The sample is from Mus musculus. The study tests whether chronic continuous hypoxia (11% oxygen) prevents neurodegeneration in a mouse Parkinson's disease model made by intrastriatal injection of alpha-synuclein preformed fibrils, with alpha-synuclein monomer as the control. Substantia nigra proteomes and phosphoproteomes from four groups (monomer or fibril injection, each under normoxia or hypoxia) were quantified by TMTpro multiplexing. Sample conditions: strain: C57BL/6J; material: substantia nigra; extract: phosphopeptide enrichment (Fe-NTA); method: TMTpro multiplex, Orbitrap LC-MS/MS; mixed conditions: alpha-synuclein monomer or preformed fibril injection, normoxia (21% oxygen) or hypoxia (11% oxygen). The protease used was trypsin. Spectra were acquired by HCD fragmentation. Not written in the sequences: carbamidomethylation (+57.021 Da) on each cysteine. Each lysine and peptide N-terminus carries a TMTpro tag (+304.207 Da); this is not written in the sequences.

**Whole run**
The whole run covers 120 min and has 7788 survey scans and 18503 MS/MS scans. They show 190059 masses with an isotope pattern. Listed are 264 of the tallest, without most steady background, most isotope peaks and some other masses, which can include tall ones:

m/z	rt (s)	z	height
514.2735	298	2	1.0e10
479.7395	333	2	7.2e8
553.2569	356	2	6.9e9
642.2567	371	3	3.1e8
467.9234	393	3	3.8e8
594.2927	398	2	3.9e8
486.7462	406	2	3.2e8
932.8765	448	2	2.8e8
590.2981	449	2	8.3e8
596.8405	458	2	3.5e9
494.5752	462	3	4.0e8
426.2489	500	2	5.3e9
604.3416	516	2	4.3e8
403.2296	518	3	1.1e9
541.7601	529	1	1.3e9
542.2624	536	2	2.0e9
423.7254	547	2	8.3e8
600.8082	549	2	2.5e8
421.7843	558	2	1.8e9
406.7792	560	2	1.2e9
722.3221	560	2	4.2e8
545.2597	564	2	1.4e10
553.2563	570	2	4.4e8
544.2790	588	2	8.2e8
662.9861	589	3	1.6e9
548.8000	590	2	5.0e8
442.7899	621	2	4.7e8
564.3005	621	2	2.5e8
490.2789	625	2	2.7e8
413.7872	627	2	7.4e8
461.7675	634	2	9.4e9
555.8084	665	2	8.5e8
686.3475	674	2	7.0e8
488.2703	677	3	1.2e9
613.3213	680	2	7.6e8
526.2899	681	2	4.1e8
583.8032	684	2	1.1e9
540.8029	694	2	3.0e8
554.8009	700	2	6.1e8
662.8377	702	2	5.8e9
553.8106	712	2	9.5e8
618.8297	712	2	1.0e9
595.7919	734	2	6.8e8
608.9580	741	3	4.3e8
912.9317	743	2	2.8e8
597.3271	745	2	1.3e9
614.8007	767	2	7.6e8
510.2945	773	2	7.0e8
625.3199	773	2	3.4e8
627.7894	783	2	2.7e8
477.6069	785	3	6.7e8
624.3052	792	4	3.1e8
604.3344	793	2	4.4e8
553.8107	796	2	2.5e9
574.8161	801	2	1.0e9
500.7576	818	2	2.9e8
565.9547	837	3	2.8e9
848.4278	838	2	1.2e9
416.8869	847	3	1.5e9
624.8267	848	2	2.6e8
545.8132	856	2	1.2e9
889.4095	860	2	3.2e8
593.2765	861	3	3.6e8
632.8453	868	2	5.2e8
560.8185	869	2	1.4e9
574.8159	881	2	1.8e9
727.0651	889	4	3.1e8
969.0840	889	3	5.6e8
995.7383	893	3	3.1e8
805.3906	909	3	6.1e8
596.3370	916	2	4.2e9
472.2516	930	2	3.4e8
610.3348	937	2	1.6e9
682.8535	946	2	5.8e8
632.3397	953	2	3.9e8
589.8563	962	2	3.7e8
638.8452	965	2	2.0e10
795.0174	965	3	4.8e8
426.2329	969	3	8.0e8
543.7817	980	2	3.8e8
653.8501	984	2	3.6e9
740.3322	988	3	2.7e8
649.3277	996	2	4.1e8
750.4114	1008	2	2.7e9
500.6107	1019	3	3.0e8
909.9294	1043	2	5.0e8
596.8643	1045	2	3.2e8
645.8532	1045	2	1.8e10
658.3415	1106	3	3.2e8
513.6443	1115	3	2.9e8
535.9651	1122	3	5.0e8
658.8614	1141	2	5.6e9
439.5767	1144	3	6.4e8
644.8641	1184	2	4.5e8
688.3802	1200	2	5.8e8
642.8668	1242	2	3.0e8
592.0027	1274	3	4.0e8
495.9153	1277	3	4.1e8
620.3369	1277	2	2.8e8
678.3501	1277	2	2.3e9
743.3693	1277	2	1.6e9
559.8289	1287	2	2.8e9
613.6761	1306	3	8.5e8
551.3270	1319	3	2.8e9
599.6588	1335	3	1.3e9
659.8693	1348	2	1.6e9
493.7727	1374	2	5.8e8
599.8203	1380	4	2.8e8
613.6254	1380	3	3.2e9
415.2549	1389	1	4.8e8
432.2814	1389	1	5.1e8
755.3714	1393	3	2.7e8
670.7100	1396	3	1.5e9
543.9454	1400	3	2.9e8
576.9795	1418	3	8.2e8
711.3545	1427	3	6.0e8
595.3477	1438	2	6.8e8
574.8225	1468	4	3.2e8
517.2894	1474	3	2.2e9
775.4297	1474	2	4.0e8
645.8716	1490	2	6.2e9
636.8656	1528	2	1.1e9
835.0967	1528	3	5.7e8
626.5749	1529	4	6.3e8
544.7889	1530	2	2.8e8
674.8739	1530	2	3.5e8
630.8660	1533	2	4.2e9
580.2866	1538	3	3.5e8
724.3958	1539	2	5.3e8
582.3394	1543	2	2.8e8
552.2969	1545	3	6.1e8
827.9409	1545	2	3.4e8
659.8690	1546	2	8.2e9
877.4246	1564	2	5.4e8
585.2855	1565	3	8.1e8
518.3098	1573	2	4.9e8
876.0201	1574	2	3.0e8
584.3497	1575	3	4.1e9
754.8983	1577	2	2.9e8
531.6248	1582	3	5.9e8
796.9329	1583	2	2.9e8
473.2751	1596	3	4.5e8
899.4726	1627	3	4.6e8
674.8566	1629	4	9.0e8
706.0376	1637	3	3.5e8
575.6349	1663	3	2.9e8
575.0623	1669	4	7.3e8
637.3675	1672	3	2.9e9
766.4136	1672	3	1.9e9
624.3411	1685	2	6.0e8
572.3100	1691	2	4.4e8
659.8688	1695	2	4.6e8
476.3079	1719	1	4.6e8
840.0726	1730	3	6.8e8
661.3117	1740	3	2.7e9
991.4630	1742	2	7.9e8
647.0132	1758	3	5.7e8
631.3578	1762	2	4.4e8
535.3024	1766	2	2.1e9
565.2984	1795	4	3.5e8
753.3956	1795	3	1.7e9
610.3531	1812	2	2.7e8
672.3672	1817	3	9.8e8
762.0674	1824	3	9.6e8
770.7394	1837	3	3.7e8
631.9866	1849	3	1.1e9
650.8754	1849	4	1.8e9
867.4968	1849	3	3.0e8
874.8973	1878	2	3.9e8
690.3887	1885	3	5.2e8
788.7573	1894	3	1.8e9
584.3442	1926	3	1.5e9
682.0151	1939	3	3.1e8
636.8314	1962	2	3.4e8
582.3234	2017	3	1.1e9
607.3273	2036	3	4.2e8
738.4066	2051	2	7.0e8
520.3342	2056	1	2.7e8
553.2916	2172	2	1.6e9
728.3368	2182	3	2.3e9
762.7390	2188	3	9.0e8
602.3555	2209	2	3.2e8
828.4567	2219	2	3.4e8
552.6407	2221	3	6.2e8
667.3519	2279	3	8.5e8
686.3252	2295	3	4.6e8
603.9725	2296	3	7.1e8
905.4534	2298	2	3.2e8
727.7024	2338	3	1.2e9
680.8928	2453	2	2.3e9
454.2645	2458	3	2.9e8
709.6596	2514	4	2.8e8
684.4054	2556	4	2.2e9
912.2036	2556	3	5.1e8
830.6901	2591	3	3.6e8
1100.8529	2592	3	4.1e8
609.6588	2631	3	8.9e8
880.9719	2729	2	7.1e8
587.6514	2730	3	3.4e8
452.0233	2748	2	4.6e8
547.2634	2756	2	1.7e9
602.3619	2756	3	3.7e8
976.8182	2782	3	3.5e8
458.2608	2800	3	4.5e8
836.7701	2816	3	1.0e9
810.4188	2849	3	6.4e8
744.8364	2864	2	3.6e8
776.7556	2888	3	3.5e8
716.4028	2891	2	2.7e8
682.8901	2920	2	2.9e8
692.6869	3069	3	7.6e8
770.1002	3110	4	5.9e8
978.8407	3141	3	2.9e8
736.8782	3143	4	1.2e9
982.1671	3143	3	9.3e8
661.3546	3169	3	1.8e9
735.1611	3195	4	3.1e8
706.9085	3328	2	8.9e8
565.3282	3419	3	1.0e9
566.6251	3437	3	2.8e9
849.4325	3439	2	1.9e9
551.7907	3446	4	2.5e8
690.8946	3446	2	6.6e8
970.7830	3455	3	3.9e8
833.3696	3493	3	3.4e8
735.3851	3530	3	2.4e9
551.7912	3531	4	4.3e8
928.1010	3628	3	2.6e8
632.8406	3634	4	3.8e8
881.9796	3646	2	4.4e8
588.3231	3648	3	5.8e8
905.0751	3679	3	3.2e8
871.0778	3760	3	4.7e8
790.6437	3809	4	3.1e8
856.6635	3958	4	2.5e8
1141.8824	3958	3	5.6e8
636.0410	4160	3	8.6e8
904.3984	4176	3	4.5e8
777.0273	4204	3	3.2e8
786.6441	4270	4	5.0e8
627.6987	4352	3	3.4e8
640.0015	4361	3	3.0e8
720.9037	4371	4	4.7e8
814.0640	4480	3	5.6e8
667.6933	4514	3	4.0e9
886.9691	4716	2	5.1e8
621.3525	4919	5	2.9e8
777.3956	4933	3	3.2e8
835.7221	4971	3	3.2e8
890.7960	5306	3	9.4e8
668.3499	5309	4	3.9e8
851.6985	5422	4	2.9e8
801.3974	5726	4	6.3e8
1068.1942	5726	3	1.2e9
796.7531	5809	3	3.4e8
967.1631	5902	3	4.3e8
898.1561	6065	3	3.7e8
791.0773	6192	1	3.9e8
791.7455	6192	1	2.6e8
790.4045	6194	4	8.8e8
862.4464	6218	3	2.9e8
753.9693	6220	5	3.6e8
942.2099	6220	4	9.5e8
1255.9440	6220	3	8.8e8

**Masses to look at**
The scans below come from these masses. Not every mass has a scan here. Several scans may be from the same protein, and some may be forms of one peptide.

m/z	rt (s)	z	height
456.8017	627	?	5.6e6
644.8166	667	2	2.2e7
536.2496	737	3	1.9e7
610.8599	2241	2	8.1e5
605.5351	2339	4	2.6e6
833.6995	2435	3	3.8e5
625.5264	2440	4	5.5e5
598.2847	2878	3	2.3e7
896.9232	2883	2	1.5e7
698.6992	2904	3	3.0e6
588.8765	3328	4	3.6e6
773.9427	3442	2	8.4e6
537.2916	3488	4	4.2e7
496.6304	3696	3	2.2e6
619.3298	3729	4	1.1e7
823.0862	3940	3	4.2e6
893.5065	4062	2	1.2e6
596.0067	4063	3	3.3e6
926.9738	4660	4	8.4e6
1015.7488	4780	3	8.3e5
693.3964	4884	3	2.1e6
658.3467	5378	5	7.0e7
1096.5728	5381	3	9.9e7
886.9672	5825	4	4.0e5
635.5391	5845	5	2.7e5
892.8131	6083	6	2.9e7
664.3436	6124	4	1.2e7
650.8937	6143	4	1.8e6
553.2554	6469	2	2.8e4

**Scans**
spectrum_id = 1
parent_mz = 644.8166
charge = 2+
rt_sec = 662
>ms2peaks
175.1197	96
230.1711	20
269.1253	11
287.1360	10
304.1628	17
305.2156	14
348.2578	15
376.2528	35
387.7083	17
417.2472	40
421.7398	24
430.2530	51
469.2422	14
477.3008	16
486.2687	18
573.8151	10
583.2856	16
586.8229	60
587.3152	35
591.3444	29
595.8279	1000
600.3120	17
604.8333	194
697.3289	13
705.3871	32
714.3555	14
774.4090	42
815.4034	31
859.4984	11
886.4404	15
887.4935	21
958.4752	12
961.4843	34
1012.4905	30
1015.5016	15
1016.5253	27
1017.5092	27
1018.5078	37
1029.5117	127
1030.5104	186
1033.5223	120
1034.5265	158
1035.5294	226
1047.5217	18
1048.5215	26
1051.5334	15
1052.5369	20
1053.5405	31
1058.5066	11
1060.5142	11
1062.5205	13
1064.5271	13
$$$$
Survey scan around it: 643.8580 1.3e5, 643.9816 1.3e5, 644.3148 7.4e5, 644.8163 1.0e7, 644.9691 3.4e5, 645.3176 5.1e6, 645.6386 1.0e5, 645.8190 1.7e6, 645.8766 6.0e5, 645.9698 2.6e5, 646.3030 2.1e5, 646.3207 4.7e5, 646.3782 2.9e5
Best candidate: ATNNS(ph)LER
ID confidence: almost certain
Ions assigned: 175.1197 (y1); 304.1628 (y2); 417.2472 (y3); 376.2528 (b1); 477.3008 (b2); 591.3444 (b3); 705.3871 (b4); 287.1360 (y2-NH3); 486.2687 (y4-H3PO4); 600.3120 (y5-H3PO4); 714.3555 (y6-H3PO4); 815.4034 (y7-H3PO4); 774.4090 (b5-H3PO4); 887.4935 (b6-H3PO4); 348.2578 (a1); 595.8279 (prec-H3PO4(2+)); 305.2156 (intact tag)

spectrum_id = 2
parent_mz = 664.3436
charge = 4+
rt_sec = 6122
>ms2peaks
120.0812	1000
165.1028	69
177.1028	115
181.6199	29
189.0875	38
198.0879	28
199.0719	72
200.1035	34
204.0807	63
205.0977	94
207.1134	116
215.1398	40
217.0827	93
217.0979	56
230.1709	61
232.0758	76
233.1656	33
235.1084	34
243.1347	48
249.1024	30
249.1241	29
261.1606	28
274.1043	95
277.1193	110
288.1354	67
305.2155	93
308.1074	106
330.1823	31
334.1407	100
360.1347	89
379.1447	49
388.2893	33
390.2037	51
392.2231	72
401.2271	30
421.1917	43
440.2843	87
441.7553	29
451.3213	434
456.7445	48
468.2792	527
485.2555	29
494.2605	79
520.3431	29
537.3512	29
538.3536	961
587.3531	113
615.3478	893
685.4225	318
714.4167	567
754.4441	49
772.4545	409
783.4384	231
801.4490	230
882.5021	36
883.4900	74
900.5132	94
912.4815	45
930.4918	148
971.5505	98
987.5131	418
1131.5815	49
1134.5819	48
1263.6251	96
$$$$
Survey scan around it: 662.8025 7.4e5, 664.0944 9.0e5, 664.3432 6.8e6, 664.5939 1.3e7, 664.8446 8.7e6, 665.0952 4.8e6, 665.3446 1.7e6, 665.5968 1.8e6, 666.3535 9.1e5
Best candidate: YFVSEGFELFCAQSFSK
ID confidence: almost certain
Ions assigned: 451.3213 (y1); 538.3536 (y2); 685.4225 (y3); 772.4545 (y4); 900.5132 (y5); 971.5505 (y6); 1131.5815 (y7); 468.2792 (b1); 615.3478 (b2); 714.4167 (b3); 801.4490 (b4); 930.4918 (b5); 987.5131 (b6); 1134.5819 (b7); 1263.6251 (b8); 520.3431 (y2-H2O); 754.4441 (y4-H2O); 882.5021 (y5-H2O); 883.4900 (y5-NH3); 441.7553 (y5-H2O(2+)); 783.4384 (b4-H2O); 912.4815 (b5-H2O); 440.2843 (a1); 587.3531 (a2); 177.1028 (internal-GF-CO); 189.0875 (internal-SE-CO); 199.0719 (internal-SE-H2O); 200.1035 (internal-AQ); 204.0807 (internal-CA-CO); 205.0977 (internal-GF); 207.1134 (internal-SF-CO); 215.1398 (internal-EL-CO); 217.0827 (internal-SE); 217.0979 (internal-SF-H2O); 232.0758 (internal-CA); 233.1656 (internal-LF-CO); 235.1084 (internal-SF); 243.1347 (internal-EL); 249.1241 (internal-FE-CO); 261.1606 (internal-LF); 274.1043 (internal-SEG); 277.1193 (internal-FE); 308.1074 (internal-FC); 334.1407 (internal-EGF); 360.1347 (internal-CAQ); 379.1447 (internal-FCA); 390.2037 (internal-FEL); 421.1917 (internal-LFC); 120.0812 (immonium F); 305.2155 (intact tag)

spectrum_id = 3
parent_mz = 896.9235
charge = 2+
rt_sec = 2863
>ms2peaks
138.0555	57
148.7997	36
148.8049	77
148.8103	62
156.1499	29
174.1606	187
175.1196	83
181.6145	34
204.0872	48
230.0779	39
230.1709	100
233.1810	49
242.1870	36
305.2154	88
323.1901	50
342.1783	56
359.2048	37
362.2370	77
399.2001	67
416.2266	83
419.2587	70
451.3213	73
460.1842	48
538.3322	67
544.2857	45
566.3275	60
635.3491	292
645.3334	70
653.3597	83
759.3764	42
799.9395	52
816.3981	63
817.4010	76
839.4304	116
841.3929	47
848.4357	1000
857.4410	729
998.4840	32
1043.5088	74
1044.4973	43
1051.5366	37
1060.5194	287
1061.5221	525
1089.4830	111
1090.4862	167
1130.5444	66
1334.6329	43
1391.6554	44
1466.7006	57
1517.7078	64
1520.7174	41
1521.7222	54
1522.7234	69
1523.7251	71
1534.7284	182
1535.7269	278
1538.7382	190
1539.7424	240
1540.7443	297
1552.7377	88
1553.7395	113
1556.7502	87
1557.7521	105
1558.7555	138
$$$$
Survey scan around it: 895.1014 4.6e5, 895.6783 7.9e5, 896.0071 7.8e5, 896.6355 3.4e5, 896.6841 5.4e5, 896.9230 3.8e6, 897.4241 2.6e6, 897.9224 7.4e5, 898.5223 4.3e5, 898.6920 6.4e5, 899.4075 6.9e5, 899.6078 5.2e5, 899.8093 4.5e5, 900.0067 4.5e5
Best candidate: GGFS(ph)PFGNTQGPSR
ID confidence: almost certain
Ions assigned: 175.1196 (y1); 359.2048 (y3); 416.2266 (y4); 544.2857 (y5); 645.3334 (y6); 759.3764 (y7); 816.3981 (y8); 1060.5194 (y10); 362.2370 (b1); 419.2587 (b2); 566.3275 (b3); 342.1783 (y3-NH3); 399.2001 (y4-NH3); 635.3491 (b4-H3PO4); 538.3322 (a3); 305.2154 (intact tag)

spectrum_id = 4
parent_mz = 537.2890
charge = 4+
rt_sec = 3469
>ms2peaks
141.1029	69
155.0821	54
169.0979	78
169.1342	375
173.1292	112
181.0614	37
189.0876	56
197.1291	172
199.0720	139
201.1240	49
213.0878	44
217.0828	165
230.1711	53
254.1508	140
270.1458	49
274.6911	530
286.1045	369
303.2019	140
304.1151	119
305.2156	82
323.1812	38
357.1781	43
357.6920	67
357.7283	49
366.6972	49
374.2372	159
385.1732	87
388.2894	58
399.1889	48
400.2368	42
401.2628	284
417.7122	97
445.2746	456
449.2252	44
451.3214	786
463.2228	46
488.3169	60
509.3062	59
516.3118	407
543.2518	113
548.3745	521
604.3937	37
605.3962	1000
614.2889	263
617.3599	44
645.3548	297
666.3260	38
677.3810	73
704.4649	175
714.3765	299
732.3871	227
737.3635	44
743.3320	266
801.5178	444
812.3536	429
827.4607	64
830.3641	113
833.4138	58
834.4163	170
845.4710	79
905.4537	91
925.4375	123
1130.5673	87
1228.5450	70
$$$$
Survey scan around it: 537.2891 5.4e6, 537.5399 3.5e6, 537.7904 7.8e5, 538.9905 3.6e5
Best candidate: S(ph)AAESISESVPVGPK
ID confidence: almost certain
Ions assigned: 451.3214 (y1); 548.3745 (y2); 274.6911 (y2(2+)); 605.3962 (y3); 303.2019 (y3(2+)); 704.4649 (y4); 801.5178 (y5); 401.2628 (y5(2+)); 543.2518 (b2); 614.2889 (b3); 743.3320 (b4); 830.3641 (b5); 445.2746 (b2-H3PO4); 516.3118 (b3-H3PO4); 645.3548 (b4-H3PO4); 732.3871 (b5-H3PO4); 812.3536 (b5-H2O); 845.4710 (b6-H3PO4); 925.4375 (b6-H2O); 1228.5450 (b9-H2O); 155.0821 (internal-GP); 169.1342 (internal-VP-CO); 173.1292 (internal-SI-CO); 189.0876 (internal-ES-CO); 197.1291 (internal-VP); 199.0720 (internal-ES-H2O); 201.1240 (internal-SI); 217.0828 (internal-ES); 254.1508 (internal-PVG); 286.1045 (internal-SES-H2O); 304.1151 (internal-SES); 305.2156 (intact tag)

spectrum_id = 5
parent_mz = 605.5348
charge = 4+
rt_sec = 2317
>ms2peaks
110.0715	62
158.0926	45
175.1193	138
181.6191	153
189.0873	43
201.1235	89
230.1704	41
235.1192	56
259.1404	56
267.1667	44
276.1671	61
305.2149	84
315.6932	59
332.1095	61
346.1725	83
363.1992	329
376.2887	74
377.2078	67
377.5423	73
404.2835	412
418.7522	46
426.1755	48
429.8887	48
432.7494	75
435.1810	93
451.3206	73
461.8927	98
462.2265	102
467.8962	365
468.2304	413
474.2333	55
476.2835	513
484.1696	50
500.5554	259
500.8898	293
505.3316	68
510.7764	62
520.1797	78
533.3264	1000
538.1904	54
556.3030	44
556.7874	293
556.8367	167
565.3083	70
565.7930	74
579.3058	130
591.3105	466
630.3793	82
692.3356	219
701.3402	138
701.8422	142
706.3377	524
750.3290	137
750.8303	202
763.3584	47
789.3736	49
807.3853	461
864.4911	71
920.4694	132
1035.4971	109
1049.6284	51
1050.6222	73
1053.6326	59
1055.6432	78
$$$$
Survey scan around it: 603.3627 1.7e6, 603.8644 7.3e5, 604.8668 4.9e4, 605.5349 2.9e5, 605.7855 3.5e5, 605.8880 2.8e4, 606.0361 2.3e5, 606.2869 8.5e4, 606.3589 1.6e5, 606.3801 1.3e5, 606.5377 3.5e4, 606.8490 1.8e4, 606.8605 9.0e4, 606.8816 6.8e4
Best candidate: VEPPHSS(ph)HEDLTDDLSTR
ID confidence: about even
Lower-ranked matches: VEPPHS(ph)SHEDLTDDLSTR (about even)
Ions assigned (top candidate): 175.1193 (y1); 276.1671 (y2); 363.1992 (y3); 476.2835 (y4); 591.3105 (y5); 706.3377 (y6); 807.3853 (y7); 920.4694 (y8); 1035.4971 (y9); 404.2835 (b1); 533.3264 (b2); 630.3793 (b3); 864.4911 (b5); 432.7494 (b5(2+)); 750.3290 (b10(2+)); 500.5554 (b10(3+)); 158.0926 (y1-NH3); 259.1404 (y2-NH3); 346.1725 (y3-NH3); 789.3736 (y7-H2O); 510.7764 (b7-H3PO4(2+)); 579.3058 (b8-H3PO4(2+)); 701.3402 (b10-H3PO4(2+)); 376.2887 (a1); 505.3316 (a2); 189.0873 (internal-ST); 201.1235 (internal-LS); 235.1192 (internal-PH); 332.1095 (internal-TDD); 110.0715 (immonium H); 305.2149 (intact tag); 500.8898 (b10(3+) M+1); 701.8422 (b10-H3PO4(2+) M+1); 750.8303 (b10(2+) M+1)

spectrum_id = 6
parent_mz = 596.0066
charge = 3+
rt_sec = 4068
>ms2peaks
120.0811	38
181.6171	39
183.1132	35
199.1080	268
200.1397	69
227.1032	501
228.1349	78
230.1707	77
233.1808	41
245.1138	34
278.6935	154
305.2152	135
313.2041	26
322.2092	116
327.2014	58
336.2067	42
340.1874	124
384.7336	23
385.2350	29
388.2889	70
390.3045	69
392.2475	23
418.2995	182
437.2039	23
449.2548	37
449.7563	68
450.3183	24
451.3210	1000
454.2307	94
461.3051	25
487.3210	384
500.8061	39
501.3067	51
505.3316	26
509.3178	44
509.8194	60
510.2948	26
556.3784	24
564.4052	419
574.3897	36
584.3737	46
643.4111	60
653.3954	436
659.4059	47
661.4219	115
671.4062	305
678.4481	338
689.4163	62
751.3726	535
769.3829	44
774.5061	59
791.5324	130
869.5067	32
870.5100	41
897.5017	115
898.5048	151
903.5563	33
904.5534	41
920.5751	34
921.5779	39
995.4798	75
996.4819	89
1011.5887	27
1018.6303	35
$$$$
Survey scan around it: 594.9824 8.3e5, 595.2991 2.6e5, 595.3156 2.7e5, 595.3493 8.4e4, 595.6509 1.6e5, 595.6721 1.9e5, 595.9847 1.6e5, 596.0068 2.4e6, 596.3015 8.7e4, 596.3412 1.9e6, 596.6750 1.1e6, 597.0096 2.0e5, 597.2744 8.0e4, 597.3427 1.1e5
Best candidate: IS(ph)PSPELNLK
ID confidence: highly likely
Ions assigned: 451.3210 (y1); 564.4052 (y2); 678.4481 (y3); 791.5324 (y4); 920.5751 (y5); 509.3178 (y6(2+)); 418.2995 (b1); 769.3829 (b4); 995.4798 (b6); 661.4219 (y3-NH3); 774.5061 (y4-NH3); 903.5563 (y5-NH3); 500.8061 (y6-NH3(2+)); 487.3210 (b2-H3PO4); 584.3737 (b3-H3PO4); 671.4062 (b4-H3PO4); 751.3726 (b4-H2O); 897.5017 (b6-H3PO4); 390.3045 (a1); 199.1080 (internal-PE-CO); 200.1397 (internal-LN-CO); 227.1032 (internal-PE); 228.1349 (internal-LN); 340.1874 (internal-PEL); 454.2307 (internal-PELN); 305.2152 (intact tag); 921.5779 (y5 M+1); 996.4819 (b6 M+1)

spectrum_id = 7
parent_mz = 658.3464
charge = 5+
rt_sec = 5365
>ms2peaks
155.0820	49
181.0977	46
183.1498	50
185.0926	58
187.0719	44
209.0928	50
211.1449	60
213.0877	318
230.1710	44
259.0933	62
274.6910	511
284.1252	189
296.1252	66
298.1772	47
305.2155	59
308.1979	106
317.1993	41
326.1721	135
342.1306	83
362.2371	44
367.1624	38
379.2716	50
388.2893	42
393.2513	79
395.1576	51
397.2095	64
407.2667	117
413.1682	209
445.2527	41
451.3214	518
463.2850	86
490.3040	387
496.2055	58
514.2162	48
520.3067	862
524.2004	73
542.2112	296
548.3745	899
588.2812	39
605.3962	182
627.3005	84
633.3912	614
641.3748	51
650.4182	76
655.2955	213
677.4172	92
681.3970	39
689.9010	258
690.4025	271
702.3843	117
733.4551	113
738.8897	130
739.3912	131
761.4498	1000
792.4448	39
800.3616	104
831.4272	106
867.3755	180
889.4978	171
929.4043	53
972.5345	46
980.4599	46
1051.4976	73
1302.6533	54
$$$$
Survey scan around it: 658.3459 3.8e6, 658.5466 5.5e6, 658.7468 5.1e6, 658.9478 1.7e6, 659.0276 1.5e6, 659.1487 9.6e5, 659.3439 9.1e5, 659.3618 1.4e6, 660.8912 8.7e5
Best candidate: GTGLQPGEEELPDIAPPLVT(ph)PDEPK
ID confidence: almost certain
Ions assigned: 451.3214 (y1); 548.3745 (y2); 274.6910 (y2(2+)); 677.4172 (y3); 792.4448 (y4); 889.4978 (y5); 445.2527 (y5(2+)); 738.8897 (y10(2+)); 362.2371 (b1); 463.2850 (b2); 520.3067 (b3); 633.3912 (b4); 761.4498 (b5); 1302.6533 (b10); 972.5345 (y6-H3PO4); 641.3748 (y9-H3PO4(2+)); 689.9010 (y10-H3PO4(2+)); 605.3962 (a4); 733.4551 (a5); 155.0820 (internal-PG); 183.1498 (internal-LP-CO); 185.0926 (internal-PD-CO); 187.0719 (internal-GE); 211.1449 (internal-LP); 213.0877 (internal-PD); 259.0933 (internal-EE); 284.1252 (internal-PGE); 308.1979 (internal-PPL); 326.1721 (internal-LPD); 342.1306 (internal-PDE); 397.2095 (internal-PDIA); 407.2667 (internal-PPLV); 413.1682 (internal-PGEE); 542.2112 (internal-PGEEE); 588.2812 (internal-PPLVT(ph)); 655.2955 (internal-PGEEEL); 305.2155 (intact tag); 690.4025 (y10-H3PO4(2+) M+1); 739.3912 (y10(2+) M+1)

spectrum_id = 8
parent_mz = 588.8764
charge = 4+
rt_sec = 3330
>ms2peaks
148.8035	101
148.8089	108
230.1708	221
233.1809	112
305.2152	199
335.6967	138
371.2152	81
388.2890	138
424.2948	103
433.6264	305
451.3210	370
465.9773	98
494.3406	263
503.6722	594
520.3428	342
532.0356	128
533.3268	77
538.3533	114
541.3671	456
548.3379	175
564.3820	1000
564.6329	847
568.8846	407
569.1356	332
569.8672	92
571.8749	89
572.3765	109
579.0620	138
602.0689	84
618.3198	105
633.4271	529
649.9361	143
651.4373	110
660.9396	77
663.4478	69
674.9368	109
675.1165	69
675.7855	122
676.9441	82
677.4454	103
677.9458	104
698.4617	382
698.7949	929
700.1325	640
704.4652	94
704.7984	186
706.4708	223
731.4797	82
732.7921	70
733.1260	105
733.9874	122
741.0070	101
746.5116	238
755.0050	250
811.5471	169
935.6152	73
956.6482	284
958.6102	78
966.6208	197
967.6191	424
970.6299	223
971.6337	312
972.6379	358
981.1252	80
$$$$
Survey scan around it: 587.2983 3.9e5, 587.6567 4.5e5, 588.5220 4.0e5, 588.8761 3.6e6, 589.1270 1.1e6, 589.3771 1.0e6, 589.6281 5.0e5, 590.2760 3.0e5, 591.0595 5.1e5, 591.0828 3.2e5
Best candidate: KKEPLILS(ph)K
ID confidence: about even
Lower-ranked matches: KKEPLIIS(ph)K (about even)
Ions assigned (top candidate): 451.3210 (y1); 618.3198 (y2); 649.9361 (b3(2+)); 433.6264 (b3(3+)); 698.4617 (b4(2+)); 465.9773 (b4(3+)); 755.0050 (b5(2+)); 503.6722 (b5(3+)); 811.5471 (b6(2+)); 541.3671 (b6(3+)); 579.0620 (b7(3+)); 520.3428 (y2-H3PO4); 633.4271 (y3-H3PO4); 746.5116 (y4-H3PO4); 956.6482 (y6-H3PO4); 564.3820 (prec-H3PO4(4+)); 305.2152 (intact tag); 564.6329 (prec-H3PO4(4+) M+1)

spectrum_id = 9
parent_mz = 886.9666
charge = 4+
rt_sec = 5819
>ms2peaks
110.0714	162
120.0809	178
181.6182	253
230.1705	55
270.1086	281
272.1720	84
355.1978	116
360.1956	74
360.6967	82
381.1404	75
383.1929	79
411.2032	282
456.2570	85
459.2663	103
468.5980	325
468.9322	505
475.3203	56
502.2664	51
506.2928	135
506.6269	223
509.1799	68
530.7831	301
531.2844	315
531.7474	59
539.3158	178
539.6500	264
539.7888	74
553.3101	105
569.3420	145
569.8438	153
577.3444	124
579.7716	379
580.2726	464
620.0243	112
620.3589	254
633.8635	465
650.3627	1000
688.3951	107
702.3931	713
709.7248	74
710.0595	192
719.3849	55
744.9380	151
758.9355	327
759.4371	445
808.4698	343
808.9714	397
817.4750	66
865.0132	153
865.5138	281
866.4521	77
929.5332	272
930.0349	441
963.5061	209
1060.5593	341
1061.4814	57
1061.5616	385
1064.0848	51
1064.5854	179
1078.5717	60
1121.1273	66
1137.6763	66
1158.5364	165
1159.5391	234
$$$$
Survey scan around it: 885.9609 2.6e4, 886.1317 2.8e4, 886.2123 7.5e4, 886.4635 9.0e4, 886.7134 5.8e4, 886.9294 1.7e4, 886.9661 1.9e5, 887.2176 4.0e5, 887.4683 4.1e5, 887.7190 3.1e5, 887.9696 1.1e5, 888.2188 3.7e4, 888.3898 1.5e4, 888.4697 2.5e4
Best candidate: GIKDDEHIVLEPGDLFPPFS(ph)PPPSPR
ID confidence: almost certain
Ions assigned: 272.1720 (y2); 456.2570 (y4); 553.3101 (y5); 650.3627 (y6); 1061.4814 (y9); 1158.5364 (y10); 579.7716 (y10(2+)); 475.3203 (b2); 1137.6763 (b5); 569.3420 (b5(2+)); 633.8635 (b6(2+)); 702.3931 (b7(2+)); 468.5980 (b7(3+)); 758.9355 (b8(2+)); 506.2928 (b8(3+)); 808.4698 (b9(2+)); 539.3158 (b9(3+)); 865.0132 (b10(2+)); 929.5332 (b11(2+)); 620.0243 (b11(3+)); 1064.0848 (b14(2+)); 709.7248 (b14(3+)); 719.3849 (y7-H3PO4); 360.1956 (y7-H3PO4(2+)); 866.4521 (y8-H3PO4); 963.5061 (y9-H3PO4); 1060.5593 (y10-H3PO4); 530.7831 (y10-H3PO4(2+)); 270.1086 (internal-PGD); 383.1929 (internal-PGDL); 509.1799 (internal-PPFS(ph)); 110.0714 (immonium H); 120.0809 (immonium F); 468.9322 (b7(3+) M+1); 506.6269 (b8(3+) M+1); 531.2844 (y10-H3PO4(2+) M+1); 539.6500 (b9(3+) M+1); 569.8438 (b5(2+) M+1); 580.2726 (y10(2+) M+1); 759.4371 (b8(2+) M+1); 808.9714 (b9(2+) M+1); 865.5138 (b10(2+) M+1); 930.0349 (b11(2+) M+1); 1061.5616 (y10-H3PO4 M+1); 1159.5391 (y10 M+1)

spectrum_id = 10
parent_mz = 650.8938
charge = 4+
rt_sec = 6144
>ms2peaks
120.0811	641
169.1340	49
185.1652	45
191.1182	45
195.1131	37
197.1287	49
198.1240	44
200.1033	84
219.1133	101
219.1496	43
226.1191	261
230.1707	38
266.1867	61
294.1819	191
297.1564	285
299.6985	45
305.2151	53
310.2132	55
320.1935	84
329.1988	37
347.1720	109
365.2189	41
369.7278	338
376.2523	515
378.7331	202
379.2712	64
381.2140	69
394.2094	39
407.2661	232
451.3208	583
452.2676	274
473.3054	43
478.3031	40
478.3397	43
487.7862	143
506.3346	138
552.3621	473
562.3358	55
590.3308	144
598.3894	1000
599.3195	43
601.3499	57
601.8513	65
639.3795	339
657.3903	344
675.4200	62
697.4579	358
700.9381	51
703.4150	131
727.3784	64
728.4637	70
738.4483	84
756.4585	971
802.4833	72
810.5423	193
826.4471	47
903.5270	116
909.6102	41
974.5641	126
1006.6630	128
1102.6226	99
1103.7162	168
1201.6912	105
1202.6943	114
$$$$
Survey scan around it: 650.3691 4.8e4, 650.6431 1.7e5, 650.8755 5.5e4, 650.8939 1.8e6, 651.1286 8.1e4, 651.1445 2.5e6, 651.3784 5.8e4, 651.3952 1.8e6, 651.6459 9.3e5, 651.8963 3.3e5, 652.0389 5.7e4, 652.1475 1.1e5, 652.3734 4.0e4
Best candidate: APPSVFAQVPQAPPVLVFK
ID confidence: almost certain
Ions assigned: 451.3208 (y1); 598.3894 (y2); 299.6985 (y2(2+)); 697.4579 (y3); 810.5423 (y4); 909.6102 (y5); 1006.6630 (y6); 1103.7162 (y7); 552.3621 (y7(2+)); 376.2523 (b1); 473.3054 (b2); 657.3903 (b4); 756.4585 (b5); 903.5270 (b6); 974.5641 (b7); 1102.6226 (b8); 1201.6912 (b9); 639.3795 (b4-H2O); 738.4483 (b5-H2O); 728.4637 (a5); 169.1340 (internal-VP-CO); 191.1182 (internal-FA-CO); 195.1131 (internal-PP); 197.1287 (internal-VP); 198.1240 (internal-PQ-CO); 200.1033 (internal-AQ); 219.1133 (internal-FA); 226.1191 (internal-PQ); 294.1819 (internal-PPV); 297.1564 (internal-PQA); 310.2132 (internal-PVL); 347.1720 (internal-FAQ); 365.2189 (internal-APPV); 381.2140 (internal-PPSV); 394.2094 (internal-PQAP); 407.2661 (internal-PPVL); 506.3346 (internal-PPVLV); 590.3308 (internal-PQAPPV); 599.3195 (internal-PPSVFA); 120.0811 (immonium F); 305.2151 (intact tag); 1202.6943 (b9 M+1)

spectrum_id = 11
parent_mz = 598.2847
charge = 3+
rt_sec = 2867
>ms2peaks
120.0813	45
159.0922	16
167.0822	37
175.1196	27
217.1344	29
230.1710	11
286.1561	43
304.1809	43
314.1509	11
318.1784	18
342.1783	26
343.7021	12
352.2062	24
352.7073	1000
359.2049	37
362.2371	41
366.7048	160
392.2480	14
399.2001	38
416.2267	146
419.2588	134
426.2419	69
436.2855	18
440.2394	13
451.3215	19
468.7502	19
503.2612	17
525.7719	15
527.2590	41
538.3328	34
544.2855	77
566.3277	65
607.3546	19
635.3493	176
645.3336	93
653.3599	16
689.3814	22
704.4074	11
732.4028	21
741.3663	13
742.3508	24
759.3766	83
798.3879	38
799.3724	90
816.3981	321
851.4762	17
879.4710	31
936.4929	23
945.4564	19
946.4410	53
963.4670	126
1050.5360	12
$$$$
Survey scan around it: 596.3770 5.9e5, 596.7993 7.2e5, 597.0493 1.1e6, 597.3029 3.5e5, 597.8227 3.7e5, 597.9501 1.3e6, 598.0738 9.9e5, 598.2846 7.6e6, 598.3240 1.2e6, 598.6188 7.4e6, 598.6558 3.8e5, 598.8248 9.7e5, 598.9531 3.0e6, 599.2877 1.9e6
Same neutral mass as scan 3, in a different charge state and at about the same time. Recurring here: scan 3's b3, y1, y3, y4, y5, y6, y7 and y8.
Best candidate: GGFS(ph)PFGNTQGPSR
ID confidence: almost certain
Ions assigned: 175.1196 (y1); 359.2049 (y3); 416.2267 (y4); 544.2855 (y5); 645.3336 (y6); 759.3766 (y7); 816.3981 (y8); 963.4670 (y9); 362.2371 (b1); 419.2588 (b2); 566.3277 (b3); 342.1783 (y3-NH3); 399.2001 (y4-NH3); 527.2590 (y5-NH3); 741.3663 (y7-H2O); 742.3508 (y7-NH3); 798.3879 (y8-H2O); 799.3724 (y8-NH3); 945.4564 (y9-H2O); 946.4410 (y9-NH3); 635.3493 (b4-H3PO4); 732.4028 (b5-H3PO4); 879.4710 (b6-H3PO4); 936.4929 (b7-H3PO4); 1050.5360 (b8-H3PO4); 538.3328 (a3); 120.0813 (immonium F)

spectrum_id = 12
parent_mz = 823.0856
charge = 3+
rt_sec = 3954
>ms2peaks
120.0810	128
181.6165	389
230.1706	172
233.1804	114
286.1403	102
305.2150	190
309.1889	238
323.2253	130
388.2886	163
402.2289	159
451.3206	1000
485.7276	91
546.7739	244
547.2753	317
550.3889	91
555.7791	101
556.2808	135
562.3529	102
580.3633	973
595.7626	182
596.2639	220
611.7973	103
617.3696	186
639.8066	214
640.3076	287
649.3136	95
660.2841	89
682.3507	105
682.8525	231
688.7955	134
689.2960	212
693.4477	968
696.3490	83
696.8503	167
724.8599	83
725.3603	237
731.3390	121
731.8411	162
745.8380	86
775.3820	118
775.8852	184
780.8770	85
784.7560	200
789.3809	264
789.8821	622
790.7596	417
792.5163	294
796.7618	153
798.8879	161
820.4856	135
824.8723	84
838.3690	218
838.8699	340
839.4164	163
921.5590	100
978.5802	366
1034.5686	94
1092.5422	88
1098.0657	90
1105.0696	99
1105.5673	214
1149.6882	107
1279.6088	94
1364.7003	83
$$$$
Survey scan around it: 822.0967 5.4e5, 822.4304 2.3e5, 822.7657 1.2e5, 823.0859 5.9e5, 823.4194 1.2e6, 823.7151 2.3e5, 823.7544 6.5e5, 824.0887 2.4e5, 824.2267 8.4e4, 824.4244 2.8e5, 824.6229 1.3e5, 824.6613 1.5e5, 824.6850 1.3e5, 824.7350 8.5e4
Best candidate: RSS(ph)WSSDEGIGEVLEK
ID confidence: more likely than not
Lower-ranked matches: RS(ph)SWSSDEGIGEVLEK (less likely)
Ions assigned (top candidate): 451.3206 (y1); 580.3633 (y2); 693.4477 (y3); 792.5163 (y4); 921.5590 (y5); 978.5802 (y6); 595.7626 (b7(2+)); 660.2841 (b8(2+)); 688.7955 (b9(2+)); 838.3690 (b12(2+)); 562.3529 (y2-H2O); 617.3696 (b3-H3PO4); 309.1889 (b3-H3PO4(2+)); 402.2289 (b4-H3PO4(2+)); 485.7276 (b5-H2O(2+)); 1092.5422 (b7-H3PO4); 546.7739 (b7-H3PO4(2+)); 639.8066 (b9-H3PO4(2+)); 696.3490 (b10-H3PO4(2+)); 724.8599 (b11-H3PO4(2+)); 789.3809 (b12-H3PO4(2+)); 286.1403 (internal-GEV); 305.2150 (intact tag); 547.2753 (b7-H3PO4(2+) M+1); 596.2639 (b7(2+) M+1); 640.3076 (b9-H3PO4(2+) M+1); 689.2960 (b9(2+) M+1); 838.8699 (b12(2+) M+1)

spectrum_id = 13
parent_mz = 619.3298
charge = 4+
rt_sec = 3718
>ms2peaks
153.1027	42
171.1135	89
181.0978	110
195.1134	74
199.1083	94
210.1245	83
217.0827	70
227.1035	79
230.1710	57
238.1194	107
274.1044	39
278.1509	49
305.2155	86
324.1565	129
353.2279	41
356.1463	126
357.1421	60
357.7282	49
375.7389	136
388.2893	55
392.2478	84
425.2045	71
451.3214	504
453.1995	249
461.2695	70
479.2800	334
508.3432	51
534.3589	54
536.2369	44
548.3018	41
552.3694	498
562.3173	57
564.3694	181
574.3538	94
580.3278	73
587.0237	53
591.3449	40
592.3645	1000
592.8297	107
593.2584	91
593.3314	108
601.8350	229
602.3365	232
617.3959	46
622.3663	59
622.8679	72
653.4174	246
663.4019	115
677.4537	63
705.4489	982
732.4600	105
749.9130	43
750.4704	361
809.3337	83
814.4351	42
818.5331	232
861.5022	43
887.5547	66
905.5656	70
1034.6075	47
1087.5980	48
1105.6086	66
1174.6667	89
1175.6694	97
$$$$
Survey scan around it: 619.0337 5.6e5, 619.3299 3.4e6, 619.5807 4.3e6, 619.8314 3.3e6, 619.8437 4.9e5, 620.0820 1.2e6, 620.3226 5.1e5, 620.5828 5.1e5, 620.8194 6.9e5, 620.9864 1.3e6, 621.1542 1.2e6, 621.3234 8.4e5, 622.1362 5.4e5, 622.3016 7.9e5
Best candidate: unassigned

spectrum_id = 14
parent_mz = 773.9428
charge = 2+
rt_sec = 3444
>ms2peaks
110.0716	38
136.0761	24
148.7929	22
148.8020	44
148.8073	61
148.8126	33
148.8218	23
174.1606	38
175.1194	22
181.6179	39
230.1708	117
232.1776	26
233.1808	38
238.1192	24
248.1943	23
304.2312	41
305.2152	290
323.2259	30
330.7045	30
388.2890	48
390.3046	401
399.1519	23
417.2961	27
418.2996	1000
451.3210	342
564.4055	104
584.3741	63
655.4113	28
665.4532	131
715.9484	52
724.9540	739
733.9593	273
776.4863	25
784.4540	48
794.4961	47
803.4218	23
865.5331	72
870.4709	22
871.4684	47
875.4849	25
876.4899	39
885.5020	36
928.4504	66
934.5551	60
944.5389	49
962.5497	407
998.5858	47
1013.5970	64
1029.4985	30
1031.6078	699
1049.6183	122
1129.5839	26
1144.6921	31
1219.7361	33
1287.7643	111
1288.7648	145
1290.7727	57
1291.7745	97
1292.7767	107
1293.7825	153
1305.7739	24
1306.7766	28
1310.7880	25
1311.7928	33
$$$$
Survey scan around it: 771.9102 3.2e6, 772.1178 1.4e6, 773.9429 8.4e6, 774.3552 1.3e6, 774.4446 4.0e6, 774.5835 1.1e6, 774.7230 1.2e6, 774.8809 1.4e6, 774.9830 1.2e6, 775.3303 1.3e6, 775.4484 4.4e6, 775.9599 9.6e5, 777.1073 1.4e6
Best candidate: LPS(ph)AETLK
ID confidence: almost certain
Ions assigned: 451.3210 (y1); 564.4055 (y2); 665.4532 (y3); 794.4961 (y4); 865.5331 (y5); 1129.5839 (y7); 418.2996 (b1); 776.4863 (y4-H2O); 934.5551 (y6-H3PO4); 1031.6078 (y7-H3PO4); 584.3741 (b3-H3PO4); 655.4113 (b4-H3PO4); 784.4540 (b5-H3PO4); 885.5020 (b6-H3PO4); 998.5858 (b7-H3PO4); 390.3046 (a1); 724.9540 (prec-H3PO4(2+)); 305.2152 (intact tag)

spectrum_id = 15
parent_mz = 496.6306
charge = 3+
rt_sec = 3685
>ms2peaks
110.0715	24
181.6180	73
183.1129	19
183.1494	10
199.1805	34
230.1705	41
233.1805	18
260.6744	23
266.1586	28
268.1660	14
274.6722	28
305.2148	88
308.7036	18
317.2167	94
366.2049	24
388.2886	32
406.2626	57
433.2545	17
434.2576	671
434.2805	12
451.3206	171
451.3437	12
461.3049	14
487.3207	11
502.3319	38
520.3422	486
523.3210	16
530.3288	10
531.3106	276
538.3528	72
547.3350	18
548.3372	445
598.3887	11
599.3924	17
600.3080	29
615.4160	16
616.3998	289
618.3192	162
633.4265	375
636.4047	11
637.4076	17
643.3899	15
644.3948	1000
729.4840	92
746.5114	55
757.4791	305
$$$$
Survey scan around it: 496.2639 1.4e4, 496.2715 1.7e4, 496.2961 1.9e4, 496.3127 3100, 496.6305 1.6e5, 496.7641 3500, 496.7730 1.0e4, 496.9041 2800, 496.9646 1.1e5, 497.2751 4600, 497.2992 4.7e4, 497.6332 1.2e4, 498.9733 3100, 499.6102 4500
Best candidate: EPLILS(ph)K
ID confidence: about even
Lower-ranked matches: EPLIIS(ph)K (about even)
Ions assigned (top candidate): 451.3206 (y1); 618.3192 (y2); 366.2049 (y3(2+)); 434.2576 (b1); 531.3106 (b2); 644.3948 (b3); 757.4791 (b4); 520.3422 (y2-H3PO4); 600.3080 (y2-H2O); 260.6744 (y2-H3PO4(2+)); 633.4265 (y3-H3PO4); 317.2167 (y3-H3PO4(2+)); 746.5114 (y4-H3PO4); 406.2626 (a1); 616.3998 (a3); 729.4840 (a4); 305.2148 (intact tag)

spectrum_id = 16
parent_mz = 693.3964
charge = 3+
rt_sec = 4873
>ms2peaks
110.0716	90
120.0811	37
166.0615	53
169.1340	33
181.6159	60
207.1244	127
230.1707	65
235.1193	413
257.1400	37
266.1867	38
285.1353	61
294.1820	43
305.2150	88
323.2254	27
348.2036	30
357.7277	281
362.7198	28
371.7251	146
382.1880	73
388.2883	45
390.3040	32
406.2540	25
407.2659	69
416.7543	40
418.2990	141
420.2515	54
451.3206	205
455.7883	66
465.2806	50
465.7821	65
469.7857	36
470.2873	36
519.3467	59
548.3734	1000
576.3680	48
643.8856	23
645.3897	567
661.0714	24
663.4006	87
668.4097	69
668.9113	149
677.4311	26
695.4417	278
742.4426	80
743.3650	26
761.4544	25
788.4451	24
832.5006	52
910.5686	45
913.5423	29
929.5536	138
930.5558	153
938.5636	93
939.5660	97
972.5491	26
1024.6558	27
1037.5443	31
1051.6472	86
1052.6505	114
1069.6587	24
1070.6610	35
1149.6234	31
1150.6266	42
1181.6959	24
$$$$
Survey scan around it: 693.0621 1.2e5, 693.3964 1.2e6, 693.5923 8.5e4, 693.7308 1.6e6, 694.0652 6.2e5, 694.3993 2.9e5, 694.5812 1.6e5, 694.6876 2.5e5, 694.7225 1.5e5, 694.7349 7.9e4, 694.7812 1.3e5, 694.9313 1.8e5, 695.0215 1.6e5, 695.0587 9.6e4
Best candidate: LTGS(ph)PPVLPHFPK
ID confidence: almost certain
Ions assigned: 451.3206 (y1); 548.3734 (y2); 695.4417 (y3); 832.5006 (y4); 416.7543 (y4(2+)); 929.5536 (y5); 465.2806 (y5(2+)); 668.4097 (y9(2+)); 418.2990 (b1); 519.3467 (b2); 576.3680 (b3); 743.3650 (b4); 1149.6234 (b8); 677.4311 (y3-H2O); 645.3897 (b4-H3PO4); 742.4426 (b5-H3PO4); 938.5636 (b7-H3PO4); 1051.6472 (b8-H3PO4); 390.3040 (a1); 207.1244 (internal-PH-CO); 235.1193 (internal-PH); 257.1400 (internal-HF-CO); 285.1353 (internal-HF); 294.1820 (internal-PPV); 348.2036 (internal-LPH); 382.1880 (internal-PHF); 407.2659 (internal-PPVL); 110.0716 (immonium H); 120.0811 (immonium F); 305.2150 (intact tag); 930.5558 (y5 M+1); 939.5660 (b7-H3PO4 M+1); 1150.6266 (b8 M+1)

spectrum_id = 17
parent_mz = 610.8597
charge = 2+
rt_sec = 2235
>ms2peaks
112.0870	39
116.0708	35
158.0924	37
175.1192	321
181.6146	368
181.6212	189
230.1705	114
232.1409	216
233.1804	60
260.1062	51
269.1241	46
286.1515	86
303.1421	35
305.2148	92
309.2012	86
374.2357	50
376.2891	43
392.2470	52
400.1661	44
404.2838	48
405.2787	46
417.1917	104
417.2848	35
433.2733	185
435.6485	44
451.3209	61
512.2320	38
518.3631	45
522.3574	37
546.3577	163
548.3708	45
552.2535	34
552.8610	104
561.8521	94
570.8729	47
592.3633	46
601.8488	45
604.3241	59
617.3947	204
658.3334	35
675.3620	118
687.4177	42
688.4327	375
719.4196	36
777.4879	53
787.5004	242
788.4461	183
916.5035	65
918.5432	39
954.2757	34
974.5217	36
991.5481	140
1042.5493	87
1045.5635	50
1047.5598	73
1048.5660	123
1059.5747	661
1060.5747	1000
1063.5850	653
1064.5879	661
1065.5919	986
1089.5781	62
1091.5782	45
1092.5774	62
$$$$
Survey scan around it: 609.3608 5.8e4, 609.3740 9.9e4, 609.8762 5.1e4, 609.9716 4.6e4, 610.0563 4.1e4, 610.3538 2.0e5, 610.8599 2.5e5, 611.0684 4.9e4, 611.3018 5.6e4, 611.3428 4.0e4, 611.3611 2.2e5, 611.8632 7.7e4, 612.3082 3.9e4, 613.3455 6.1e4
Best candidate: QIAAVMQR
ID confidence: almost certain
Ions assigned: 175.1192 (y1); 604.3241 (y5); 675.3620 (y6); 788.4461 (y7); 433.2733 (b1); 546.3577 (b2); 617.3947 (b3); 688.4327 (b4); 787.5004 (b5); 918.5432 (b6); 158.0924 (y1-NH3); 286.1515 (y2-NH3); 417.1917 (y3-NH3); 658.3334 (y6-NH3); 405.2787 (a1); 518.3631 (a2); 601.8488 (prec-H2O(2+)); 112.0870 (immonium R-NH3); 305.2148 (intact tag)

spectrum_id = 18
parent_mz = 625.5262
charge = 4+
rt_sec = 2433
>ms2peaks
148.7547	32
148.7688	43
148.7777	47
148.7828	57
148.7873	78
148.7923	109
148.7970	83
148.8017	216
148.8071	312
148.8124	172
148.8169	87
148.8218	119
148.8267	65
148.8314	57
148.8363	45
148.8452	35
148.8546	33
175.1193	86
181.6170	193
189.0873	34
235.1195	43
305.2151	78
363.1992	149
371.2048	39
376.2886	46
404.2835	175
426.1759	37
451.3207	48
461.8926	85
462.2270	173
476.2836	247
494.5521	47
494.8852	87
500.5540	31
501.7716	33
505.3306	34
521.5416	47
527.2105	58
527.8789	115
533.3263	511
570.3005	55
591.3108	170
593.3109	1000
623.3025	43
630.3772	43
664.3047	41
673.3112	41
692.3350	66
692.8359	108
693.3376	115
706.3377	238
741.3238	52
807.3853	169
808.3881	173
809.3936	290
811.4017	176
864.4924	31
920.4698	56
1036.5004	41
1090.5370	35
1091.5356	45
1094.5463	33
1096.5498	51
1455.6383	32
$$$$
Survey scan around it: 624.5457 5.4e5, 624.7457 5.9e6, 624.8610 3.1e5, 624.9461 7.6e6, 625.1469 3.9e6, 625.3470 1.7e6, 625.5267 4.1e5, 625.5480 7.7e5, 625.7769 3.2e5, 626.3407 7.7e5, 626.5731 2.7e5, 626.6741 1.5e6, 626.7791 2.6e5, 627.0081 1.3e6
Best candidate: VEPPHS(ph)S(ph)HEDLTDDLSTR
ID confidence: almost certain
Ions assigned: 175.1193 (y1); 363.1992 (y3); 476.2836 (y4); 591.3108 (y5); 706.3377 (y6); 807.3853 (y7); 920.4698 (y8); 404.2835 (b1); 533.3263 (b2); 630.3772 (b3); 864.4924 (b5); 527.2105 (b10(3+)); 741.3238 (b10-H3PO4(2+)); 376.2886 (a1); 505.3306 (a2); 305.2151 (intact tag); 808.3881 (y7 M+1)

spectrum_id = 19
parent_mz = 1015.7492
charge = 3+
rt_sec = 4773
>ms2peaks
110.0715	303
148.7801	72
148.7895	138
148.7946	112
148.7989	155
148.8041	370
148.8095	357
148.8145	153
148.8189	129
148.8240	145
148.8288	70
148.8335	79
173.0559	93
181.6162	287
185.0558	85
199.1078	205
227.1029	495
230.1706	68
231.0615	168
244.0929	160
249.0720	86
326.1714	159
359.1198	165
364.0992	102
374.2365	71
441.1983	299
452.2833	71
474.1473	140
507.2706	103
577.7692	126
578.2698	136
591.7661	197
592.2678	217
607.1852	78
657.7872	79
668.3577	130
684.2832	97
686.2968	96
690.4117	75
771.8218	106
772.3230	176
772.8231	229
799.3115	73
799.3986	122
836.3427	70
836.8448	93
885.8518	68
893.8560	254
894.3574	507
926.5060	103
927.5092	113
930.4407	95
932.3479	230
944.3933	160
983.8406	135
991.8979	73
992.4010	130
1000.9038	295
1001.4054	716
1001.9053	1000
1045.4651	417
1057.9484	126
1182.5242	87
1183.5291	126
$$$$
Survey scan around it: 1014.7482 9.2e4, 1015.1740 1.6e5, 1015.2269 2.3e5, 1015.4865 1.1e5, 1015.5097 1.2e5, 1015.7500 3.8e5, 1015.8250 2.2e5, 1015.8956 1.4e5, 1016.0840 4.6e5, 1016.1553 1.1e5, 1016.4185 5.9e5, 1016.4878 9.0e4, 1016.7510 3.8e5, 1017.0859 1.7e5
Best candidate: FSEMMDHMGGDEDVDLPEVDGADDD
ID confidence: almost certain
Ions assigned: 249.0720 (y2); 364.0992 (y3); 607.1852 (y6); 932.3479 (y9); 452.2833 (b1); 668.3577 (b3); 799.3986 (b4); 930.4407 (b5); 1045.4651 (b6); 1182.5242 (b7); 591.7661 (b7(2+)); 771.8218 (b11(2+)); 836.3427 (b12(2+)); 893.8560 (b13(2+)); 1000.9038 (b15(2+)); 231.0615 (y2-H2O); 474.1473 (y5-H2O); 991.8979 (b15-H2O(2+)); 244.0929 (internal-DGA); 326.1714 (internal-DLP); 359.1198 (internal-GGDE); 441.1983 (internal-PEVD); 110.0715 (immonium H); 592.2678 (b7(2+) M+1); 772.3230 (b11(2+) M+1); 772.8231 (b11(2+) M+2); 836.8448 (b12(2+) M+1); 894.3574 (b13(2+) M+1); 992.4010 (b15-H2O(2+) M+1); 1183.5291 (b7 M+1)

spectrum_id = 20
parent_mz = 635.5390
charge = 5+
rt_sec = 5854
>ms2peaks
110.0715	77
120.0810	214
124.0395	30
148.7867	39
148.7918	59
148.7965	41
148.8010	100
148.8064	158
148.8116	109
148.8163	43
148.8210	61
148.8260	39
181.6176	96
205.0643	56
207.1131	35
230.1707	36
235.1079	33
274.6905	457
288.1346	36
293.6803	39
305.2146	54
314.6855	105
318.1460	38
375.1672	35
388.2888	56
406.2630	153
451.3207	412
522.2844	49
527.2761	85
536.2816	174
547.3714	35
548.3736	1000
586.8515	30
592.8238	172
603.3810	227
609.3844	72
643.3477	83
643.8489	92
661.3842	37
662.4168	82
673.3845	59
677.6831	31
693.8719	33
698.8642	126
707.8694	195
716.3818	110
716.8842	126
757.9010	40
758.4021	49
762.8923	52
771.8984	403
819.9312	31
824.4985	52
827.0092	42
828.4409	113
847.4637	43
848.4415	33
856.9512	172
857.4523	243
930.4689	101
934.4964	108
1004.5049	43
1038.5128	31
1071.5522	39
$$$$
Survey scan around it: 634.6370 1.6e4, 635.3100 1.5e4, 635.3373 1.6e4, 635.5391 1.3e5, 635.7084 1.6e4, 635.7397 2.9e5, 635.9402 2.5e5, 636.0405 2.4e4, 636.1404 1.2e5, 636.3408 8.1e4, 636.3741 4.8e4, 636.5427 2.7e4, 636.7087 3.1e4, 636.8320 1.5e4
Best candidate: TPGTWSHITEQIGM(ox)FSFTGLNPK
ID confidence: almost certain
Ions assigned: 451.3207 (y1); 548.3736 (y2); 274.6905 (y2(2+)); 662.4168 (y3); 406.2630 (b1); 661.3842 (b4); 847.4637 (b5); 934.4964 (b6); 1071.5522 (b7); 536.2816 (b7(2+)); 592.8238 (b8(2+)); 643.3477 (b9(2+)); 707.8694 (b10(2+)); 771.8984 (b11(2+)); 828.4409 (b12(2+)); 856.9512 (b13(2+)); 930.4689 (b14(2+)); 527.2761 (b7-H2O(2+)); 698.8642 (b10-H2O(2+)); 762.8923 (b11-H2O(2+)); 819.9312 (b12-NH3(2+)); 848.4415 (b13-NH3(2+)); 1038.5128 (b16-H2O(2+)); 205.0643 (internal-GM(ox)); 207.1131 (internal-FS-CO); 235.1079 (internal-FS); 288.1346 (internal-TW); 318.1460 (internal-IGM(ox)); 375.1672 (internal-TWS); 110.0715 (immonium H); 120.0810 (immonium F); 305.2146 (intact tag); 643.8489 (b9(2+) M+1); 857.4523 (b13(2+) M+1)

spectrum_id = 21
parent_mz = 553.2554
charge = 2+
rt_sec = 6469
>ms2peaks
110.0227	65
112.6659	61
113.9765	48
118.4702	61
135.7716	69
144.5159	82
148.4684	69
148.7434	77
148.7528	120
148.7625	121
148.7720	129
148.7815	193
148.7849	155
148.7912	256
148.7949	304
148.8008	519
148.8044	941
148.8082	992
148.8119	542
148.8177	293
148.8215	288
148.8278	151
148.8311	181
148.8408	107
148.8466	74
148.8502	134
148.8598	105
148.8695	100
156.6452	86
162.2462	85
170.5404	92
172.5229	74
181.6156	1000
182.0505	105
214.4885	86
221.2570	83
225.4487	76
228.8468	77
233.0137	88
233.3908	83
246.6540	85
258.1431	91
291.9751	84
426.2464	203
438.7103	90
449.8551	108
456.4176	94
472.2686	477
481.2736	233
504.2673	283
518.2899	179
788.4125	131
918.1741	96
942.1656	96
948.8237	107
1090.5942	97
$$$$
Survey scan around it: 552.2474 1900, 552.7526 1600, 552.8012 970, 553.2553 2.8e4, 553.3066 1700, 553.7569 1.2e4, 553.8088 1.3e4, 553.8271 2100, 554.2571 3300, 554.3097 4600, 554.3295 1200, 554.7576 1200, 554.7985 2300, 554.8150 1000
Best candidate: no confident match

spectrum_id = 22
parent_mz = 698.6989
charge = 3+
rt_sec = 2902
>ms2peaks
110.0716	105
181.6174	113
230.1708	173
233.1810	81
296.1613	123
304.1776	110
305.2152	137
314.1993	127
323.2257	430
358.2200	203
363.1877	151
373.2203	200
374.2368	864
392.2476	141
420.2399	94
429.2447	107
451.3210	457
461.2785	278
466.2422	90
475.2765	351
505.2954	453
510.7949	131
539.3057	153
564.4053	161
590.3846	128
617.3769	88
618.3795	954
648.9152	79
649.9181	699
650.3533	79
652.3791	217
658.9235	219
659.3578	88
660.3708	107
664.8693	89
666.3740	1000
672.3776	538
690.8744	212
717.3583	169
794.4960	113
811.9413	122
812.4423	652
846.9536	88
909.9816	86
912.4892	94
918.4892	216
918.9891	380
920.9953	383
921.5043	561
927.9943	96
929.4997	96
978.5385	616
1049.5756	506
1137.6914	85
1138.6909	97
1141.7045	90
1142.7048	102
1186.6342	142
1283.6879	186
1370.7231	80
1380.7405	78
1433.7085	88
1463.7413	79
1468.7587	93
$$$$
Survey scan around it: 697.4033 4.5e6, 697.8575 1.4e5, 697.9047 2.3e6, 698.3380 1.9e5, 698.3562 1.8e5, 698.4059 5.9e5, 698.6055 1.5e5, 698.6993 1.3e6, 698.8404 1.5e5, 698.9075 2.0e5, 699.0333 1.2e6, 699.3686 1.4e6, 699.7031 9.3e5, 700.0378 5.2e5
Best candidate: S(ph)PRPDSFETEIK
ID confidence: highly likely
Ions assigned: 451.3210 (y1); 564.4053 (y2); 794.4960 (y4); 811.9413 (y11(2+)); 363.1877 (b3(2+)); 314.1993 (b3-H3PO4(2+)); 420.2399 (b5-H3PO4(2+)); 305.2152 (intact tag)

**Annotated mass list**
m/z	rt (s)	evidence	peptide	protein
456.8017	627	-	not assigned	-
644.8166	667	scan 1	ATNNS(ph)LER	Usp5
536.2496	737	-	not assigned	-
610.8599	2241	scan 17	QIAAVMQR	Got1
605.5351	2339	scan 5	VEPPHSS(ph)HEDLTDDLSTR (site uncertain)	Tmem94
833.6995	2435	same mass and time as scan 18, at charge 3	VEPPHS(ph)S(ph)HEDLTDDLSTR	Tmem94
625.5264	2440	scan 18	VEPPHS(ph)S(ph)HEDLTDDLSTR	Tmem94
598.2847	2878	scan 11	GGFS(ph)PFGNTQGPSR	Rab3gap2
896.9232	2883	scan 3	GGFS(ph)PFGNTQGPSR	Rab3gap2
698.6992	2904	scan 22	S(ph)PRPDSFETEIK	Rab3gap2
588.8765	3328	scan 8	KKEPLILS(ph)K (I or L uncertain)	Cdh10 (or a close relative)
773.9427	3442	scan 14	LPS(ph)AETLK	Tmem94
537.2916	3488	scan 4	S(ph)AAESISESVPVGPK	Usp5
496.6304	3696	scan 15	EPLILS(ph)K (I or L uncertain)	Cdh10 (or a close relative)
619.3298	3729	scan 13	not assigned	-
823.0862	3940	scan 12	RSS(ph)WSSDEGIGEVLEK (site uncertain)	Tmem94
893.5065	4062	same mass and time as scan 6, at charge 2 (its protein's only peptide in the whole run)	IS(ph)PSPELNLK	Znf638 (rests on one peptide)
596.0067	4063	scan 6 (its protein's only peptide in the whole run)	IS(ph)PSPELNLK	Znf638 (rests on one peptide)
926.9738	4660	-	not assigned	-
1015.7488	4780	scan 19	FSEMMDHMGGDEDVDLPEVDGADDD	Ptges3
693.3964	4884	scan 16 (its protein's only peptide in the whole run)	LTGS(ph)PPVLPHFPK	Garem2 (rests on one peptide)
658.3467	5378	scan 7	GTGLQPGEEELPDIAPPLVT(ph)PDEPK	Usp5
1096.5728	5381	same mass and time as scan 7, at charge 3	GTGLQPGEEELPDIAPPLVT(ph)PDEPK	Usp5
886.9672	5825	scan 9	GIKDDEHIVLEPGDLFPPFS(ph)PPPSPR	Tmem94
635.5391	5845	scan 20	TPGTWSHITEQIGM(ox)FSFTGLNPK	Got1
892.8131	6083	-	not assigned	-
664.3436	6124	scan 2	YFVSEGFELFCAQSFSK	Got1
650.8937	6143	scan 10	APPSVFAQVPQAPPVLVFK	Got1
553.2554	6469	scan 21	not assigned	-

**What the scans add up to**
- Scans 1, 4 and 7: 3 peptides of Ubiquitin carboxyl-terminal hydrolase 5 (Usp5, P56399). These scans cover residues 604-628, 747-754 and 779-793 of its 858 residues.
- Scans 2, 10, 17 and 20: 4 peptides of Aspartate aminotransferase, cytoplasmic (Got1, P05201). These scans cover residues 2-20, 208-215, 243-259 and 347-369 of its 413 residues.
- Scans 3, 11 and 22: 2 peptides of Rab3 GTPase-activating protein non-catalytic subunit (Rab3gap2, Q8BMG7). These scans cover residues 445-458 and 566-577 of its 1366 residues.
- Scans 5, 9, 12, 14 and 18: 4 peptides of Transmembrane protein 94 (Tmem94, Q7TSH8). These scans cover residues 202-227, 439-456, 662-669 and 800-815 of its 1360 residues.
- Scans 8 and 15: 2 peptides of Cadherin-10 (Cdh10, P70408). These scans cover residues 639-647 of its 788 residues. Each could also come from a close relative.